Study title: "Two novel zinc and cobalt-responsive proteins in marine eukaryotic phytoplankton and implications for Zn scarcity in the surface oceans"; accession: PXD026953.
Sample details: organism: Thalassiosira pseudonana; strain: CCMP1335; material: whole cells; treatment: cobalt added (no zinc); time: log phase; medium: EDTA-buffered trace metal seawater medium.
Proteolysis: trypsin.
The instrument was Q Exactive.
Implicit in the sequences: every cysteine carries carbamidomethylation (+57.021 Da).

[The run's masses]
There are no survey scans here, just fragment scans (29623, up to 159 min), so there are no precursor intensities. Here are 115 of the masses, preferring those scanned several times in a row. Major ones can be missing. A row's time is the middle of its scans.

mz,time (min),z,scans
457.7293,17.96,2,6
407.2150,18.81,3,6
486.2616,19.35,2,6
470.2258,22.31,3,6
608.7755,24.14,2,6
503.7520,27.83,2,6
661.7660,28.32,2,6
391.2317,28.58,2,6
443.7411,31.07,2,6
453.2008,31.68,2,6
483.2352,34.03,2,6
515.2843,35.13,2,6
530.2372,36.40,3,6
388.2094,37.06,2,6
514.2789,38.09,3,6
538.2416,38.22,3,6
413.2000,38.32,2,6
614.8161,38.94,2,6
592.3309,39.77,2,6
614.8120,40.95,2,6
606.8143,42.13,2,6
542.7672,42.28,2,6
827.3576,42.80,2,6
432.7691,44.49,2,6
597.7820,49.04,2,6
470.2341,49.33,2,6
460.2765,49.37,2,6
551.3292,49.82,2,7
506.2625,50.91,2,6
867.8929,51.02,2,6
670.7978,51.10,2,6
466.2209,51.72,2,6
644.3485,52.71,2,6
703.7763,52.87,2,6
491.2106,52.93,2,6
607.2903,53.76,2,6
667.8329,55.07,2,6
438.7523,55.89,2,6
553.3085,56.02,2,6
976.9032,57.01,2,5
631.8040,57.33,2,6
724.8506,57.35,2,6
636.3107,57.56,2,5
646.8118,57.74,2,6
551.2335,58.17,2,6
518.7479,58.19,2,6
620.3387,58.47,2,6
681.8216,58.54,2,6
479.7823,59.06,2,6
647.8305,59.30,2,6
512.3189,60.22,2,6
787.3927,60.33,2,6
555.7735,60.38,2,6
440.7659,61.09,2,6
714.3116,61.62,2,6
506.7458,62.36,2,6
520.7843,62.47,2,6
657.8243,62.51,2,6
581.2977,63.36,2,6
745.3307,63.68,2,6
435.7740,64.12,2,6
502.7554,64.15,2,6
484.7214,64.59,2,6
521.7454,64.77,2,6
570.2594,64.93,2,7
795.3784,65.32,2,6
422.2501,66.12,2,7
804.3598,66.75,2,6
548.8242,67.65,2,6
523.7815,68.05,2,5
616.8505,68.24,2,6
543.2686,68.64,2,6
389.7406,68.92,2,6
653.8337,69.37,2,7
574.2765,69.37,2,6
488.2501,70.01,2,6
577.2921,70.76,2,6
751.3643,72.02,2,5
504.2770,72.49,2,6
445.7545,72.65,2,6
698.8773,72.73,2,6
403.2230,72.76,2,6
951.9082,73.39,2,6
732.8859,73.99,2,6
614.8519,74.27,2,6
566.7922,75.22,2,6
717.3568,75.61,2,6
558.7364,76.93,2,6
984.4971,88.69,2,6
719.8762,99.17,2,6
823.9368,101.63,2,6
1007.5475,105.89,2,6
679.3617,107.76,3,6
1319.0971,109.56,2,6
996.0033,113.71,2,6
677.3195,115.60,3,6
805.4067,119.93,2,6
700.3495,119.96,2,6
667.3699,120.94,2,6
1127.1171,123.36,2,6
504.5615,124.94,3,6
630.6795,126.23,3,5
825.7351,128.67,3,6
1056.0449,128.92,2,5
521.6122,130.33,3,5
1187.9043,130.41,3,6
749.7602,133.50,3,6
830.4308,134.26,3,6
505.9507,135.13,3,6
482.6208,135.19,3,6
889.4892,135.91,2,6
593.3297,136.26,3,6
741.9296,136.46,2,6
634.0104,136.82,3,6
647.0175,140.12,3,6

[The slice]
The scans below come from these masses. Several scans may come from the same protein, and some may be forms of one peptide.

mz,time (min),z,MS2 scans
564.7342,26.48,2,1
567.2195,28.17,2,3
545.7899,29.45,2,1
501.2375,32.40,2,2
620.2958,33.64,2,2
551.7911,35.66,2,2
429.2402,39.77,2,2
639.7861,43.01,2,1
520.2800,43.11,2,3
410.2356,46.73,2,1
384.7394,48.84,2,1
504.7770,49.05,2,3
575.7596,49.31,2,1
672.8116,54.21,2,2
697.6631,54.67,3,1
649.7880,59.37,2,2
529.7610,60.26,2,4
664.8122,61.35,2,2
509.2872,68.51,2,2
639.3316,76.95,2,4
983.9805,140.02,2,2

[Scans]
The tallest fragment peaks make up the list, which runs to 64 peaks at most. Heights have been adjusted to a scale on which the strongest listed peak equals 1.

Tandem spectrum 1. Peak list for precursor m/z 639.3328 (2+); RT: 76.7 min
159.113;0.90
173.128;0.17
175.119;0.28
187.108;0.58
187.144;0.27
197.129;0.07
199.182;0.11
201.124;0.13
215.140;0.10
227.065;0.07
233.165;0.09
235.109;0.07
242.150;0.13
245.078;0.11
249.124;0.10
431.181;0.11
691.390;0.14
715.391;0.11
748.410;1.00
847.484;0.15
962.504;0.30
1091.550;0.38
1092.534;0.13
Putative peptide: SVEDVGGQLFAR (fairly high, 90%)
Source protein: Peptidase M16 N-terminal domain-containing protein (THAPSDRAFT_23111, B8C5T0, Thalassiosira pseudonana)
Ions assigned: {"y1+": 175.119, "y6+": 691.390, "y7+": 748.410, "y8+": 847.484, "y9+": 962.504, "y10+": 1091.550, "b2+": 187.108, "b4+": 431.181, "a2+": 159.113, "int(ED-H2O)": 227.065, "int(QL)": 242.150, "int(ED)": 245.078}

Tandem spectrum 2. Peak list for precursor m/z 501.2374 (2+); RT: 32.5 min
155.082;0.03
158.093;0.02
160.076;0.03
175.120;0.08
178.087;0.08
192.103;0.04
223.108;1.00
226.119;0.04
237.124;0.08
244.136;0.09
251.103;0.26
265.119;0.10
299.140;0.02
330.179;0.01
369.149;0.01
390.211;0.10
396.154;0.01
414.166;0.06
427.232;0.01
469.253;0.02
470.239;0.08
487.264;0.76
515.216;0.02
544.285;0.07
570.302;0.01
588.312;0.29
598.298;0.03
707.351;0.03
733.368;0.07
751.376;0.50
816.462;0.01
Putative peptide: SYYTPGASR (high, 99%)
Source protein: Peptidase M16 N-terminal domain-containing protein (THAPSDRAFT_23111, B8C5T0, Thalassiosira pseudonana)
Ions assigned: {"y1+": 175.120, "y4+": 390.211, "y5+": 487.264, "y5++": 244.136, "y6+": 588.312, "y7+": 751.376, "b2+": 251.103, "b3+": 414.166, "b4+": 515.216, "y1-NH3+": 158.093, "y5-H2O+": 469.253, "y5-NH3+": 470.239, "y6-H2O+": 570.302, "y7-H2O+": 733.368, "b3-H2O+": 396.154, "a2+": 223.108, "int(PG)": 155.082, "int(PGA)": 226.119, "int(YT-CO)": 237.124, "int(YT)": 265.119}

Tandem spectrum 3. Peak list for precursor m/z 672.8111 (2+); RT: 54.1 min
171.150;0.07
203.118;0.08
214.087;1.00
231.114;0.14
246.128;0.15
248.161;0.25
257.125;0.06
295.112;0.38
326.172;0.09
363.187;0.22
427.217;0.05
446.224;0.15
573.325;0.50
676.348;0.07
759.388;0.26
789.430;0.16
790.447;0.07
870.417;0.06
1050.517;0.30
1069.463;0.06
Putative peptide: FM[+15.9949]YQGEPIDTK (high, 99%)
Source protein: Uncharacterized protein (THAPSDRAFT_10661, B8CE63, Thalassiosira pseudonana)
Ions assigned: {"y2+": 248.161, "y3+": 363.187, "y5+": 573.325, "y7+": 759.388, "y9+": 1050.517, "b2+": 295.112, "y8-NH3+": 870.417, "b2-CH4SO+": 231.114, "int(PID)": 326.172, "int(PIDT)": 427.217}

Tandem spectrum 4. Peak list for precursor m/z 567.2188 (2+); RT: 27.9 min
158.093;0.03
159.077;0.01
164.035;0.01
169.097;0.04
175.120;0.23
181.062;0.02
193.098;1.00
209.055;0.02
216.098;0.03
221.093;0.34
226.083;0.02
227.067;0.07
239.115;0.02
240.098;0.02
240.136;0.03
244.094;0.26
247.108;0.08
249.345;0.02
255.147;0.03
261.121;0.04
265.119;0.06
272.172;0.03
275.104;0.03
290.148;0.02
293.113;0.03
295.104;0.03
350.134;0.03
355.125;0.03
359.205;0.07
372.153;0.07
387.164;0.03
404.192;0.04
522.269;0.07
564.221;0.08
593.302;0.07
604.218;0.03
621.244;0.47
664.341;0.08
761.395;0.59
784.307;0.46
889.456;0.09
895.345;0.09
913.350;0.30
Putative peptide: GYEYGCNDR (high, 99%)
Source protein: WSC domain-containing protein (THAPSDRAFT_23685, B8C6H6, Thalassiosira pseudonana)
Ions assigned: {"y1+": 175.120, "y2+": 290.148, "y3+": 404.192, "y4+": 564.221, "y5+": 621.244, "y6+": 784.307, "y7+": 913.350, "b2+": 221.093, "b3+": 350.134, "y1-NH3+": 158.093, "y3-NH3+": 387.164, "y5-NH3+": 604.218, "y7-H2O+": 895.345, "a2+": 193.098, "int(YE-CO)": 265.119, "int(YE-H2O)": 275.104, "int(YE)": 293.113}

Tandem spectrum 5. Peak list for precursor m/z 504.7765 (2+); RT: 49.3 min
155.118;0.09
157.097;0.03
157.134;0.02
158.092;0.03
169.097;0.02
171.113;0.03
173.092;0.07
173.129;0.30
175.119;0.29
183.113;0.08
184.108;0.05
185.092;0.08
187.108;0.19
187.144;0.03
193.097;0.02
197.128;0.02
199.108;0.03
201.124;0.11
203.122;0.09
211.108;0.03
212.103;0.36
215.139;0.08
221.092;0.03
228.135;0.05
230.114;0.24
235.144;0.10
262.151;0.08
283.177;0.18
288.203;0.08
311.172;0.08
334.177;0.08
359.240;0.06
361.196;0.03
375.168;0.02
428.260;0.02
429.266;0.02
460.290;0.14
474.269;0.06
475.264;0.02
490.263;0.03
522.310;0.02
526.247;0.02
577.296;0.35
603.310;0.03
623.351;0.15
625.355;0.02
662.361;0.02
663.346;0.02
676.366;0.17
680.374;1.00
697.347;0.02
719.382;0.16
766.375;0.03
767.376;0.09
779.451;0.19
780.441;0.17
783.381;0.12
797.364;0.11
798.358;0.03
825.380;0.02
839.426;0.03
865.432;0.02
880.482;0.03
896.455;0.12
Putative peptide: GATVGYTALR (high, 99%)
Source protein: Peptidase M16 N-terminal domain-containing protein (THAPSDRAFT_23111, B8C5T0, Thalassiosira pseudonana)
Ions assigned: {"y1+": 175.119, "y2+": 288.203, "y3+": 359.240, "y4+": 460.290, "y5+": 623.351, "y6+": 680.374, "y7+": 779.451, "y8+": 880.482, "b3+": 230.114, "y1-NH3+": 158.092, "y6-H2O+": 662.361, "y6-NH3+": 663.346, "b3-H2O+": 212.103, "b4-H2O+": 311.172, "int(VG)": 157.097, "int(AT)": 173.092, "int(TV-CO)": 173.129, "int(TV-H2O)": 183.113, "int(GY-CO)": 193.097, "int(TV)": 201.124, "int(GY)": 221.092}

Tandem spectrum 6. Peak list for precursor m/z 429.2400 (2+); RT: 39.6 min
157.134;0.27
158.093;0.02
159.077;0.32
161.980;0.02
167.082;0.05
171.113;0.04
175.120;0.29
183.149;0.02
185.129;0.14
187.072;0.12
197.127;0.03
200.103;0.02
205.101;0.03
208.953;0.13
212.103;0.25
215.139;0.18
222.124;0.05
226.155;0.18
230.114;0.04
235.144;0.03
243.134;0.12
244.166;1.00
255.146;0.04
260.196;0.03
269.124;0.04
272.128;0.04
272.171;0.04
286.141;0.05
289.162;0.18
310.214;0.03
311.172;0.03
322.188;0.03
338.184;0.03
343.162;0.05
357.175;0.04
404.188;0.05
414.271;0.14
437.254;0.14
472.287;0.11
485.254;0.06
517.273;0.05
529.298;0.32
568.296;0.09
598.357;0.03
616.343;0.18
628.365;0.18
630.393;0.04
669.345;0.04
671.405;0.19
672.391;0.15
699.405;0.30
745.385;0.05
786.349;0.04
Putative peptide: GTAVDGLPK (high, 99%)
Source protein: Uncharacterized protein (THAPSDRAFT_24669, B8CBG3, Thalassiosira pseudonana)
Ions assigned: {"y2+": 244.166, "y4+": 414.271, "y5+": 529.298, "y6+": 628.365, "y7+": 699.405, "b2+": 159.077, "b3+": 230.114, "y2-H2O+": 226.155, "b3-H2O+": 212.103, "b4-H2O+": 311.172, "int(AV)": 171.113, "int(AVD)": 286.141, "int(AVDG)": 343.162}

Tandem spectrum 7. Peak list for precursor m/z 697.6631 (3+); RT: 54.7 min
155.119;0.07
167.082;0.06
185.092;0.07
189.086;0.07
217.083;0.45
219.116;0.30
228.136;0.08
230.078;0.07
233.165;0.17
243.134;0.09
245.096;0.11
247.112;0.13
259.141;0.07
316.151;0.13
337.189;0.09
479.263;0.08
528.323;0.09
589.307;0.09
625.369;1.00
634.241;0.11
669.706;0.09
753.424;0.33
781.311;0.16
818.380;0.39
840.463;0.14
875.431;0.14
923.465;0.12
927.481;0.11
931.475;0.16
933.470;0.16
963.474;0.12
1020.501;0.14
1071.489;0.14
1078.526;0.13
Putative peptide: M[+15.9949]VEEEFPSAGASSGAPPAAAAK (fairly high, 90%)
Source protein: Peptidase M16 N-terminal domain-containing protein (THAPSDRAFT_23111, B8C5T0, Thalassiosira pseudonana)
Ions assigned: {"y6+": 528.323, "y7+": 625.369, "y9+": 753.424, "y10+": 840.463, "y11+": 927.481, "b2+": 247.112, "b5+": 634.241, "b6+": 781.311, "y21-H2O++": 963.474, "a2+": 219.116, "int(PS-H2O)": 167.082, "int(PS)": 185.092, "int(APPA)": 337.189, "int(PPAAAA)": 479.263}

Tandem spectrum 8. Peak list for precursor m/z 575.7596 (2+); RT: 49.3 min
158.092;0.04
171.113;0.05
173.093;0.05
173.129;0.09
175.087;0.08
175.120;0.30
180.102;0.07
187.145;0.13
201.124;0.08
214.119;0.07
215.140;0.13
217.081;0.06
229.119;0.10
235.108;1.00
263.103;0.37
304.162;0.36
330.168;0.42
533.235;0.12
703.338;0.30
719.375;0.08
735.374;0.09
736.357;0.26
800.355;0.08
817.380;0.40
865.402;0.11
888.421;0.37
Putative peptide: DFANGLNDER (high, 99%)
Source protein: acyl-CoA oxidase (AOX1_1, B8CA48, Thalassiosira pseudonana)
Ions assigned: {"y1+": 175.120, "y2+": 304.162, "y4+": 533.235, "y6+": 703.338, "y7+": 817.380, "y8+": 888.421, "b2+": 263.103, "y1-NH3+": 158.092, "y7-NH3+": 800.355, "a2+": 235.108, "int(GL)": 171.113}

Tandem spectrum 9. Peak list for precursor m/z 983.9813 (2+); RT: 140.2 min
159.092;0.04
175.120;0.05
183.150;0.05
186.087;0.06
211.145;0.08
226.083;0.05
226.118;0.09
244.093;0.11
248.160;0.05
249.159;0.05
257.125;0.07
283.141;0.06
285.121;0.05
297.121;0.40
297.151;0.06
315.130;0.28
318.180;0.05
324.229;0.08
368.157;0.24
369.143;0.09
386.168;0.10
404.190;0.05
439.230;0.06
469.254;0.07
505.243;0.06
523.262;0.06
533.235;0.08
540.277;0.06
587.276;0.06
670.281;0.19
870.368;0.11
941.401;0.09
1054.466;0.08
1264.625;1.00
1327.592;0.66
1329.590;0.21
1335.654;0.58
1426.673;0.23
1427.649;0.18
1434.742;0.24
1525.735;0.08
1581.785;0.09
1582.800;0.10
Putative peptide: ENAAFVAPLLAAECSFEK (high, 99%)
Source protein: Peptidase M16 N-terminal domain-containing protein (THAPSDRAFT_23111, B8C5T0, Thalassiosira pseudonana)
Ions assigned: {"y5+": 670.281, "y7+": 870.368, "y8+": 941.401, "y11+": 1264.625, "y12+": 1335.654, "y13+": 1434.742, "y14+": 1581.785, "b2+": 244.093, "b3+": 315.130, "b4+": 386.168, "b5+": 533.235, "b2-H2O+": 226.083, "b3-H2O+": 297.121, "b4-H2O+": 368.157, "b4-NH3+": 369.143, "a5+": 505.243, "int(PL-CO)": 183.150, "int(NA)": 186.087, "int(PL)": 211.145, "int(NAA)": 257.125, "int(AFV)": 318.180, "int(PLL)": 324.229, "int(NAAF)": 404.190, "y14+ isotope": 1582.800}

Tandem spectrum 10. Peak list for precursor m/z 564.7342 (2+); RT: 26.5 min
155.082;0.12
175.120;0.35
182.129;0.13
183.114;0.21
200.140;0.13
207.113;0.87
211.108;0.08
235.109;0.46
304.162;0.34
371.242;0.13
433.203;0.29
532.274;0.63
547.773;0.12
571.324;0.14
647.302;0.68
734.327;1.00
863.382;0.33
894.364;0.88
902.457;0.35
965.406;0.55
Putative peptide: YACSDVEER (high, 99%)
Source protein: Uncharacterized protein (THAPSDRAFT_23753, B8C6W1, Thalassiosira pseudonana)
Ions assigned: {"y1+": 175.120, "y2+": 304.162, "y3+": 433.203, "y4+": 532.274, "y5+": 647.302, "y6+": 734.327, "y7+": 894.364, "y8+": 965.406, "b2+": 235.109, "a2+": 207.113}

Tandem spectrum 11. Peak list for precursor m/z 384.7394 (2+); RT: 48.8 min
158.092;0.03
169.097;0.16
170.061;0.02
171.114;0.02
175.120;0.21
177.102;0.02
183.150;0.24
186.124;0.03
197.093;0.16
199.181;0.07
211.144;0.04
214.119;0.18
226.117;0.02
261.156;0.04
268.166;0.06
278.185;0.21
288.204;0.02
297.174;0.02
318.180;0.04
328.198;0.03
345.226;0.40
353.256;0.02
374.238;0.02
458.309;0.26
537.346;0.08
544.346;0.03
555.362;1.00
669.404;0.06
Putative peptide: none found

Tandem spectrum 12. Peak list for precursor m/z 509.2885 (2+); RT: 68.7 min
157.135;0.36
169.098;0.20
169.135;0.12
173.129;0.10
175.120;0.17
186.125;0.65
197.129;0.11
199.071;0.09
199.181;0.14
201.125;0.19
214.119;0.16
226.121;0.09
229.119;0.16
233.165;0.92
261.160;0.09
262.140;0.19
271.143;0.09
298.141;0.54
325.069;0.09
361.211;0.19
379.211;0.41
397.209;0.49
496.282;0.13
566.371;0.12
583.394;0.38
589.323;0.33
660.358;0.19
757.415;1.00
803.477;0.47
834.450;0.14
Putative peptide: not identified

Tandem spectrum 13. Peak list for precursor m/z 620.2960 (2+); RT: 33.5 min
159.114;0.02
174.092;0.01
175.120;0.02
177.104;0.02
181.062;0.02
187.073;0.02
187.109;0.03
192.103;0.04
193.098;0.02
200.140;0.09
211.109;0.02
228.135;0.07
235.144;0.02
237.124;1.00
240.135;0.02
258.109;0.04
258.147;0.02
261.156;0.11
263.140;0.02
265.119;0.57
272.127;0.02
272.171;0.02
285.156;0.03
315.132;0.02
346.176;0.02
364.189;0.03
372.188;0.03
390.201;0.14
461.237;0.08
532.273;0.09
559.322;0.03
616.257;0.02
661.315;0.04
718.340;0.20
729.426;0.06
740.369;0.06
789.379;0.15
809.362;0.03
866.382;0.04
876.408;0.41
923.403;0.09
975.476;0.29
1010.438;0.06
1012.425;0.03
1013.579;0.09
Putative peptide: TYVSAGEAAEGGK (high, 99%)
Source protein: Uncharacterized protein (THAPSDRAFT_bd208, B8LDY3, Thalassiosira pseudonana)
Ions assigned: {"y3+": 261.156, "y4+": 390.201, "y5+": 461.237, "y6+": 532.273, "y7+": 661.315, "y8+": 718.340, "y9+": 789.379, "y10+": 876.408, "y11+": 975.476, "b2+": 265.119, "b3+": 364.189, "y2-NH3+": 187.109, "y4-H2O+": 372.188, "b3-H2O+": 346.176, "a2+": 237.124, "int(GE)": 187.073, "int(YV-CO)": 235.144, "int(VSA-H2O)": 240.135, "int(AGE)": 258.109, "int(VSA)": 258.147, "int(YV)": 263.140, "int(EAA)": 272.127, "int(AEGG)": 315.132}

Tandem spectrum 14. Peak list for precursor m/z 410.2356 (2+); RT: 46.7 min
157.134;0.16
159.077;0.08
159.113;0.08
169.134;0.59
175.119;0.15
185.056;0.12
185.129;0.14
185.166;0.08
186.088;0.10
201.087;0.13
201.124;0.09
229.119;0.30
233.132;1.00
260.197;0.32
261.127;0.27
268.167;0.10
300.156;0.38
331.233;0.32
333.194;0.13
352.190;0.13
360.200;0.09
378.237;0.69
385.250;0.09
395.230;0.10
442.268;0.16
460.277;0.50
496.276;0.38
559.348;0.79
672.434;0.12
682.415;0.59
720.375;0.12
Putative peptide: M[+15.9949]LVEALK (low, 50%); M[+15.9949]IVEAIK (low, 50%)
Mass alone cannot separate the I and L versions.
Source protein: Uncharacterized protein (THAPSDRAFT_20563, B8BSP0, Thalassiosira pseudonana)
Ions assigned for the leading candidate: {"y2+": 260.197, "y3+": 331.233, "y4+": 460.277, "y5+": 559.348, "y6+": 672.434, "b2+": 261.127, "b3+": 360.200, "y4-H2O+": 442.268, "b5-CH4SO+": 496.276, "a2+": 233.132, "precursor-CH4SO++": 378.237, "int(AL-CO)": 157.134, "int(AL)": 185.129, "int(EA)": 201.087, "int(VE-CO)": 201.124, "int(VE)": 229.119, "int(VEA)": 300.156}

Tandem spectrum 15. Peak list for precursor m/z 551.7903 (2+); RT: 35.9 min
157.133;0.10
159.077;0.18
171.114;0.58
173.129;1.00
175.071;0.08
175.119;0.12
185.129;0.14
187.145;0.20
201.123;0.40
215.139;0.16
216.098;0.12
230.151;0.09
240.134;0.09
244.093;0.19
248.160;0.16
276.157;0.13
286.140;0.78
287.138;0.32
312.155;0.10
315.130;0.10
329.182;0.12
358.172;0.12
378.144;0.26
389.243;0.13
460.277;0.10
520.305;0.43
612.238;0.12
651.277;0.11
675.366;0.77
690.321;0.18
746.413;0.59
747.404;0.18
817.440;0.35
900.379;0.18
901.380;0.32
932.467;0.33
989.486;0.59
Putative peptide: LGDAASQAIEK (high, 99%)
Source protein: Uncharacterized protein (THAPSDRAFT_5322, B8C2L1, Thalassiosira pseudonana)
Ions assigned: {"y2+": 276.157, "y3+": 389.243, "y4+": 460.277, "y6+": 675.366, "y7+": 746.413, "y8+": 817.440, "y9+": 932.467, "y10+": 989.486, "b2+": 171.114, "b3+": 286.140, "y6-H2O++": 329.182, "int(AI-CO)": 157.133, "int(AS)": 159.077, "int(AI)": 185.129, "int(SQ)": 216.098, "int(GDA)": 244.093, "int(GDAA)": 315.130, "int(AASQ)": 358.172}

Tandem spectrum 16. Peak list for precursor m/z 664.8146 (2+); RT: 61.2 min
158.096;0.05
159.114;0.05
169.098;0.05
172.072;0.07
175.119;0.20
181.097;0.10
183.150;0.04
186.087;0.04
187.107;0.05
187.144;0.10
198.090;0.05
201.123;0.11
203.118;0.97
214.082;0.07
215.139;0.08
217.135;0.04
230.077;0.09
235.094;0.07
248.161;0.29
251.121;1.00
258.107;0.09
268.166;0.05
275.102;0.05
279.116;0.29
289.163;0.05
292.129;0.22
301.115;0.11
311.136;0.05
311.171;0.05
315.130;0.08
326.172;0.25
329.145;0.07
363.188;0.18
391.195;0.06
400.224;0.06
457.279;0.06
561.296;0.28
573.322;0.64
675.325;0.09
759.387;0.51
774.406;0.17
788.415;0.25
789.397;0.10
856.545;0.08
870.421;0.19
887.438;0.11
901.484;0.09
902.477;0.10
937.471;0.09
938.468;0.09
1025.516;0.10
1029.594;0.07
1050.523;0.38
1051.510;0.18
Compared with scan 3, this peptide measures about 15.99 Da lighter. Shared peaks include scan 3's y2+, y3+, y5+, y7+ and y9+. Shifted by that mass: that scan's b2+ to 279.116.
Putative peptide: FMYQGEPIDTK (high, 99%)
Source protein: Uncharacterized protein (THAPSDRAFT_10661, B8CE63, Thalassiosira pseudonana)
Ions assigned: {"y2+": 248.161, "y3+": 363.188, "y5+": 573.322, "y7+": 759.387, "y8+": 887.438, "y9+": 1050.523, "b2+": 279.116, "y8-NH3+": 870.421, "a2+": 251.121, "int(QG)": 186.087, "int(YQ)": 292.129, "int(QGE)": 315.130, "int(PID)": 326.172}

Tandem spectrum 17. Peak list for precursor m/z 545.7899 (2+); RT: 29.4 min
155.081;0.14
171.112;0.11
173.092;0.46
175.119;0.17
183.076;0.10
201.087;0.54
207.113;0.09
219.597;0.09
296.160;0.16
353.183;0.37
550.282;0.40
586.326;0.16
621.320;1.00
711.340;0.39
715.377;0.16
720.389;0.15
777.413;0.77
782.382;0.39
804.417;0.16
Putative peptide: EAIGVASSGATK (fairly high, 90%)
Source protein: Uncharacterized protein (THAPSDRAFT_5322, B8C2L1, Thalassiosira pseudonana)
Ions assigned: {"y6+": 550.282, "y7+": 621.320, "y8+": 720.389, "y9+": 777.413, "b2+": 201.087, "b2-H2O+": 183.076, "b3-H2O+": 296.160, "b4-H2O+": 353.183, "a2+": 173.092, "int(IG)": 171.112}

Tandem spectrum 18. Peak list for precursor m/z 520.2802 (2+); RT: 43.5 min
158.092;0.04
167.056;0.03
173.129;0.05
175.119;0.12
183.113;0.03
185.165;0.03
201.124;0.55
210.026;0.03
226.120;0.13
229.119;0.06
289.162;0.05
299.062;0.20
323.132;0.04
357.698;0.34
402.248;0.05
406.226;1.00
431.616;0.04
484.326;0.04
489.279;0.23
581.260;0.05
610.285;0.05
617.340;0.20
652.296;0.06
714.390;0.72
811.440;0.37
Putative peptide: DLPPQSIGGR (high, 99%)
Source protein: RL35A, ribosomal protein 35A 60S large ribosomal subunit (RL35A, B8C8U7, Thalassiosira pseudonana)
Ions assigned: {"y1+": 175.119, "y3+": 289.162, "y4+": 402.248, "y5+": 489.279, "y6+": 617.340, "y7+": 714.390, "y7++": 357.698, "y8+": 811.440, "y8++": 406.226, "b2+": 229.119, "y1-NH3+": 158.092, "a2+": 201.124, "int(PQ)": 226.120}

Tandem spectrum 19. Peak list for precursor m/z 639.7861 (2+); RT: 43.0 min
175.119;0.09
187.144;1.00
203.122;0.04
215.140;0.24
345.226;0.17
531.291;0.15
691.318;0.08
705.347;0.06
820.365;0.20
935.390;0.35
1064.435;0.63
Putative peptide: TLEDECGEGLR (high, 99%)
Source protein: Uncharacterized protein (THAPSDRAFT_23753, B8C6W1, Thalassiosira pseudonana)
Ions assigned: {"y1+": 175.119, "y3+": 345.226, "y5+": 531.291, "y6+": 691.318, "y7+": 820.365, "y8+": 935.390, "y9+": 1064.435, "b2+": 215.140, "a2+": 187.144}

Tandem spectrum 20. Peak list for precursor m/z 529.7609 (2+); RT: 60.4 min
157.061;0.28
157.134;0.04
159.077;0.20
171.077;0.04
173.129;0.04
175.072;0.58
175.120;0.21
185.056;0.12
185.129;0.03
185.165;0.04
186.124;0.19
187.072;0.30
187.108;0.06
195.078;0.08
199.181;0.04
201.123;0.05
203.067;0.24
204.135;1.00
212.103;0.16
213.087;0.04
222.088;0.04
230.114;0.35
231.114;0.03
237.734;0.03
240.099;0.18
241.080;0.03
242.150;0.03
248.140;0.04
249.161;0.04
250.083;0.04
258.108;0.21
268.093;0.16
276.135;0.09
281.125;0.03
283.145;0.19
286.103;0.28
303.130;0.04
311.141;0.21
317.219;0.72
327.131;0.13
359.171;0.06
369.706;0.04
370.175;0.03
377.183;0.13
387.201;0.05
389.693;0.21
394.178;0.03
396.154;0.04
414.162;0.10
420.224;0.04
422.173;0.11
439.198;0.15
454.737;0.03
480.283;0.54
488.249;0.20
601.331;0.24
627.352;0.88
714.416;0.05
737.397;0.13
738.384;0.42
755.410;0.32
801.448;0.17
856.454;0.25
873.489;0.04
Putative peptide: DSTQFYLGK (high, 99%)
Source protein: RL35A, ribosomal protein 35A 60S large ribosomal subunit (RL35A, B8C8U7, Thalassiosira pseudonana)
Ions assigned: {"y2+": 204.135, "y3+": 317.219, "y4+": 480.283, "y5+": 627.352, "y6+": 755.410, "y7+": 856.454, "b2+": 203.067, "y2-H2O+": 186.124, "y2-NH3+": 187.108, "y6-NH3+": 738.384, "y7-NH3++": 420.224, "b2-H2O+": 185.056, "b3-H2O+": 286.103, "b4-H2O+": 414.162, "a2+": 175.072, "int(TQ-H2O)": 212.103, "int(TQ)": 230.114, "int(QF-CO)": 248.140, "int(QF)": 276.135, "int(FY-CO)": 283.145, "int(FY)": 311.141, "int(TQF-H2O)": 359.171, "int(TQF)": 377.183, "int(QFY)": 439.198}

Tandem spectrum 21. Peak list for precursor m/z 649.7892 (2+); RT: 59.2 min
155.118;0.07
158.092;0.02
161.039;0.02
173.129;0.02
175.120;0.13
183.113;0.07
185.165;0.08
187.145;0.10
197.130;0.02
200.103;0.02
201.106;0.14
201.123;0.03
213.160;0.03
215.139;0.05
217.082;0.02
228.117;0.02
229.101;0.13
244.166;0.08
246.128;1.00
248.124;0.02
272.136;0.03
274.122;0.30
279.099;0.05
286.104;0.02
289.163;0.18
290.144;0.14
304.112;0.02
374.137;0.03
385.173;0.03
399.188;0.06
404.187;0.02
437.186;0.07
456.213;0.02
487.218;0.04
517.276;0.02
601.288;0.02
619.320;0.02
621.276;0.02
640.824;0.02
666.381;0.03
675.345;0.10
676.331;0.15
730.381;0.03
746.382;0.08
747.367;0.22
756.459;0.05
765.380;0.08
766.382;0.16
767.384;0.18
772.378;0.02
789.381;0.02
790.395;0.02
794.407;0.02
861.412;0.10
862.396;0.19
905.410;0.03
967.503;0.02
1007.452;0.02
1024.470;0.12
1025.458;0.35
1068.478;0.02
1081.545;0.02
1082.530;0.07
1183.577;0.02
Putative peptide: CLYDAGTLDDR (high, 99%)
Source protein: WSC domain-containing protein (THAPSDRAFT_23685, B8C6H6, Thalassiosira pseudonana)
Ions assigned: {"y1+": 175.120, "y2+": 290.144, "y6+": 676.331, "y7+": 747.367, "y8+": 862.396, "y9+": 1025.458, "b2+": 274.122, "b3+": 437.186, "y1-NH3+": 158.092, "y2-H2O+": 272.136, "y5-H2O+": 601.288, "y9-H2O+": 1007.452, "a2+": 246.128, "int(TL-CO)": 187.145, "int(TL-H2O)": 197.130, "int(TL)": 215.139, "int(YD)": 279.099}

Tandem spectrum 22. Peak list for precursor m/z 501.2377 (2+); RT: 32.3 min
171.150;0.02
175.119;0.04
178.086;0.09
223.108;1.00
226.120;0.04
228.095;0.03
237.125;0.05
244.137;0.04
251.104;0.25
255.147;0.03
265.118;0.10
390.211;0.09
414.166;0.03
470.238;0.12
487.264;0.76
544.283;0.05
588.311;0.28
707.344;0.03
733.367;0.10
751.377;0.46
Same precursor as scan 2 and at about the same time. Shared peaks include that scan's b2+, b3+, y1+, y4+, y5+, y5++, y6+ and y7+.
Putative peptide: SYYTPGASR (high, 99%)
Source protein: Peptidase M16 N-terminal domain-containing protein (THAPSDRAFT_23111, B8C5T0, Thalassiosira pseudonana)
Ions assigned: {"y1+": 175.119, "y4+": 390.211, "y5+": 487.264, "y5++": 244.137, "y6+": 588.311, "y7+": 751.377, "b2+": 251.104, "b3+": 414.166, "y5-NH3+": 470.238, "y7-H2O+": 733.367, "a2+": 223.108, "int(PGA)": 226.120, "int(YT-CO)": 237.125, "int(YT)": 265.118}

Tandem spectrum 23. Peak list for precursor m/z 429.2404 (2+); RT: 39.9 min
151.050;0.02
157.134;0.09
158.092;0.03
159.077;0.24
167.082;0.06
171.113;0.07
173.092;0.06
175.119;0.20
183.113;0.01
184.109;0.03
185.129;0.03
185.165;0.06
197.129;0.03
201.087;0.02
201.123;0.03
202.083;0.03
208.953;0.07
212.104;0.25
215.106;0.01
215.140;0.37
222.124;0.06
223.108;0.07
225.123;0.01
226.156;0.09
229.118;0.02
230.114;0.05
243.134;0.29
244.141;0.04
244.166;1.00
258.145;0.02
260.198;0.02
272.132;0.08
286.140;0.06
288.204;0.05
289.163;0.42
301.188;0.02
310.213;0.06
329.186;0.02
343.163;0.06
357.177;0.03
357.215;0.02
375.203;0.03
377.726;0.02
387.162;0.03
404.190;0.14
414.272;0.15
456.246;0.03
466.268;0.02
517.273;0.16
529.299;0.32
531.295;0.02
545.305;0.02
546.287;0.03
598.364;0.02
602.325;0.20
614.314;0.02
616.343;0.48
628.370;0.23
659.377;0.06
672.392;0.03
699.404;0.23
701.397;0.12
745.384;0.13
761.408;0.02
The same precursor as scan 6 and at about the same time. Recurring here: that scan's b2+, b3+, y2+, y4+, y5+, y6+ and y7+.
Putative peptide: GTAVDGLPK (high, 99%)
Source protein: Uncharacterized protein (THAPSDRAFT_24669, B8CBG3, Thalassiosira pseudonana)
Ions assigned: {"y2+": 244.166, "y4+": 414.272, "y5+": 529.299, "y6+": 628.370, "y7+": 699.404, "b2+": 159.077, "b3+": 230.114, "b4+": 329.186, "b7+": 614.314, "y2-H2O+": 226.156, "b3-H2O+": 212.104, "a4+": 301.188, "int(AVD)": 286.140, "int(AVDG)": 343.163}

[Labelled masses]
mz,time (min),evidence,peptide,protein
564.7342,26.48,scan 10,YACSDVEER,Uncharacterized protein (B8C6W1)
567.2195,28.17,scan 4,GYEYGCNDR,WSC domain-containing protein (B8C6H6)
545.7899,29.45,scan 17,EAIGVASSGATK,Uncharacterized protein (B8C2L1)
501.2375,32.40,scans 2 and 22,SYYTPGASR,Peptidase M16 N-terminal domain-containing protein (B8C5T0)
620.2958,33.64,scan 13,TYVSAGEAAEGGK,Uncharacterized protein (B8LDY3)
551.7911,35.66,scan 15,LGDAASQAIEK,Uncharacterized protein (B8C2L1)
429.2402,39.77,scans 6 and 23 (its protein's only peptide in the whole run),GTAVDGLPK,Uncharacterized protein (B8CBG3) (rests on one peptide)
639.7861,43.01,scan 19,TLEDECGEGLR,Uncharacterized protein (B8C6W1)
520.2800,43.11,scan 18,DLPPQSIGGR,RL35A
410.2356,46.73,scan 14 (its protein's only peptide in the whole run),M[+15.9949]LVEALK (I or L uncertain),Uncharacterized protein (B8BSP0) (rests on one peptide)
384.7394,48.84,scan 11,unassigned,-
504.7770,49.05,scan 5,GATVGYTALR,Peptidase M16 N-terminal domain-containing protein (B8C5T0)
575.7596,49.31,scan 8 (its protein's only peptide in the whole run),DFANGLNDER,acyl-CoA oxidase (B8CA48) (rests on one peptide)
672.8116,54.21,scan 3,FM[+15.9949]YQGEPIDTK,Uncharacterized protein (B8CE63)
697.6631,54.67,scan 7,M[+15.9949]VEEEFPSAGASSGAPPAAAAK,Peptidase M16 N-terminal domain-containing protein (B8C5T0)
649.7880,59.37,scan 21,CLYDAGTLDDR,WSC domain-containing protein (B8C6H6)
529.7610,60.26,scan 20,DSTQFYLGK,RL35A
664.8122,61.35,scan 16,FMYQGEPIDTK,Uncharacterized protein (B8CE63)
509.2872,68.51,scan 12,unassigned,-
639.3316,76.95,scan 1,SVEDVGGQLFAR,Peptidase M16 N-terminal domain-containing protein (B8C5T0)
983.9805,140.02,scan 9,ENAAFVAPLLAAECSFEK,Peptidase M16 N-terminal domain-containing protein (B8C5T0)

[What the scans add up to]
- Scans 1, 2, 5, 7, 9 and 22: 5 peptides of Peptidase M16 N-terminal domain-containing protein (THAPSDRAFT_23111, B8C5T0, Thalassiosira pseudonana). These scans cover residues 107-118, 123-150, 193-201 and 233-254 of its 426 residues.
- Scans 4 and 21: 2 peptides of WSC domain-containing protein (THAPSDRAFT_23685, B8C6H6, Thalassiosira pseudonana). These scans cover residues 103-111 and 115-125 of its 176 residues.
- Scans 10 and 19: 2 peptides of Uncharacterized protein (THAPSDRAFT_23753, B8C6W1, Thalassiosira pseudonana). These scans cover residues 550-558 and 575-585 of its 681 residues.
- Scans 15 and 17: 2 peptides of Uncharacterized protein (THAPSDRAFT_5322, B8C2L1, Thalassiosira pseudonana). These scans cover residues 593-604 and 883-893 of its 905 residues.
- Scans 18 and 20: 2 peptides of RL35A, ribosomal protein 35A 60S large ribosomal subunit (RL35A, B8C8U7, Thalassiosira pseudonana). These scans cover residues 43-51 and 94-103 of its 113 residues.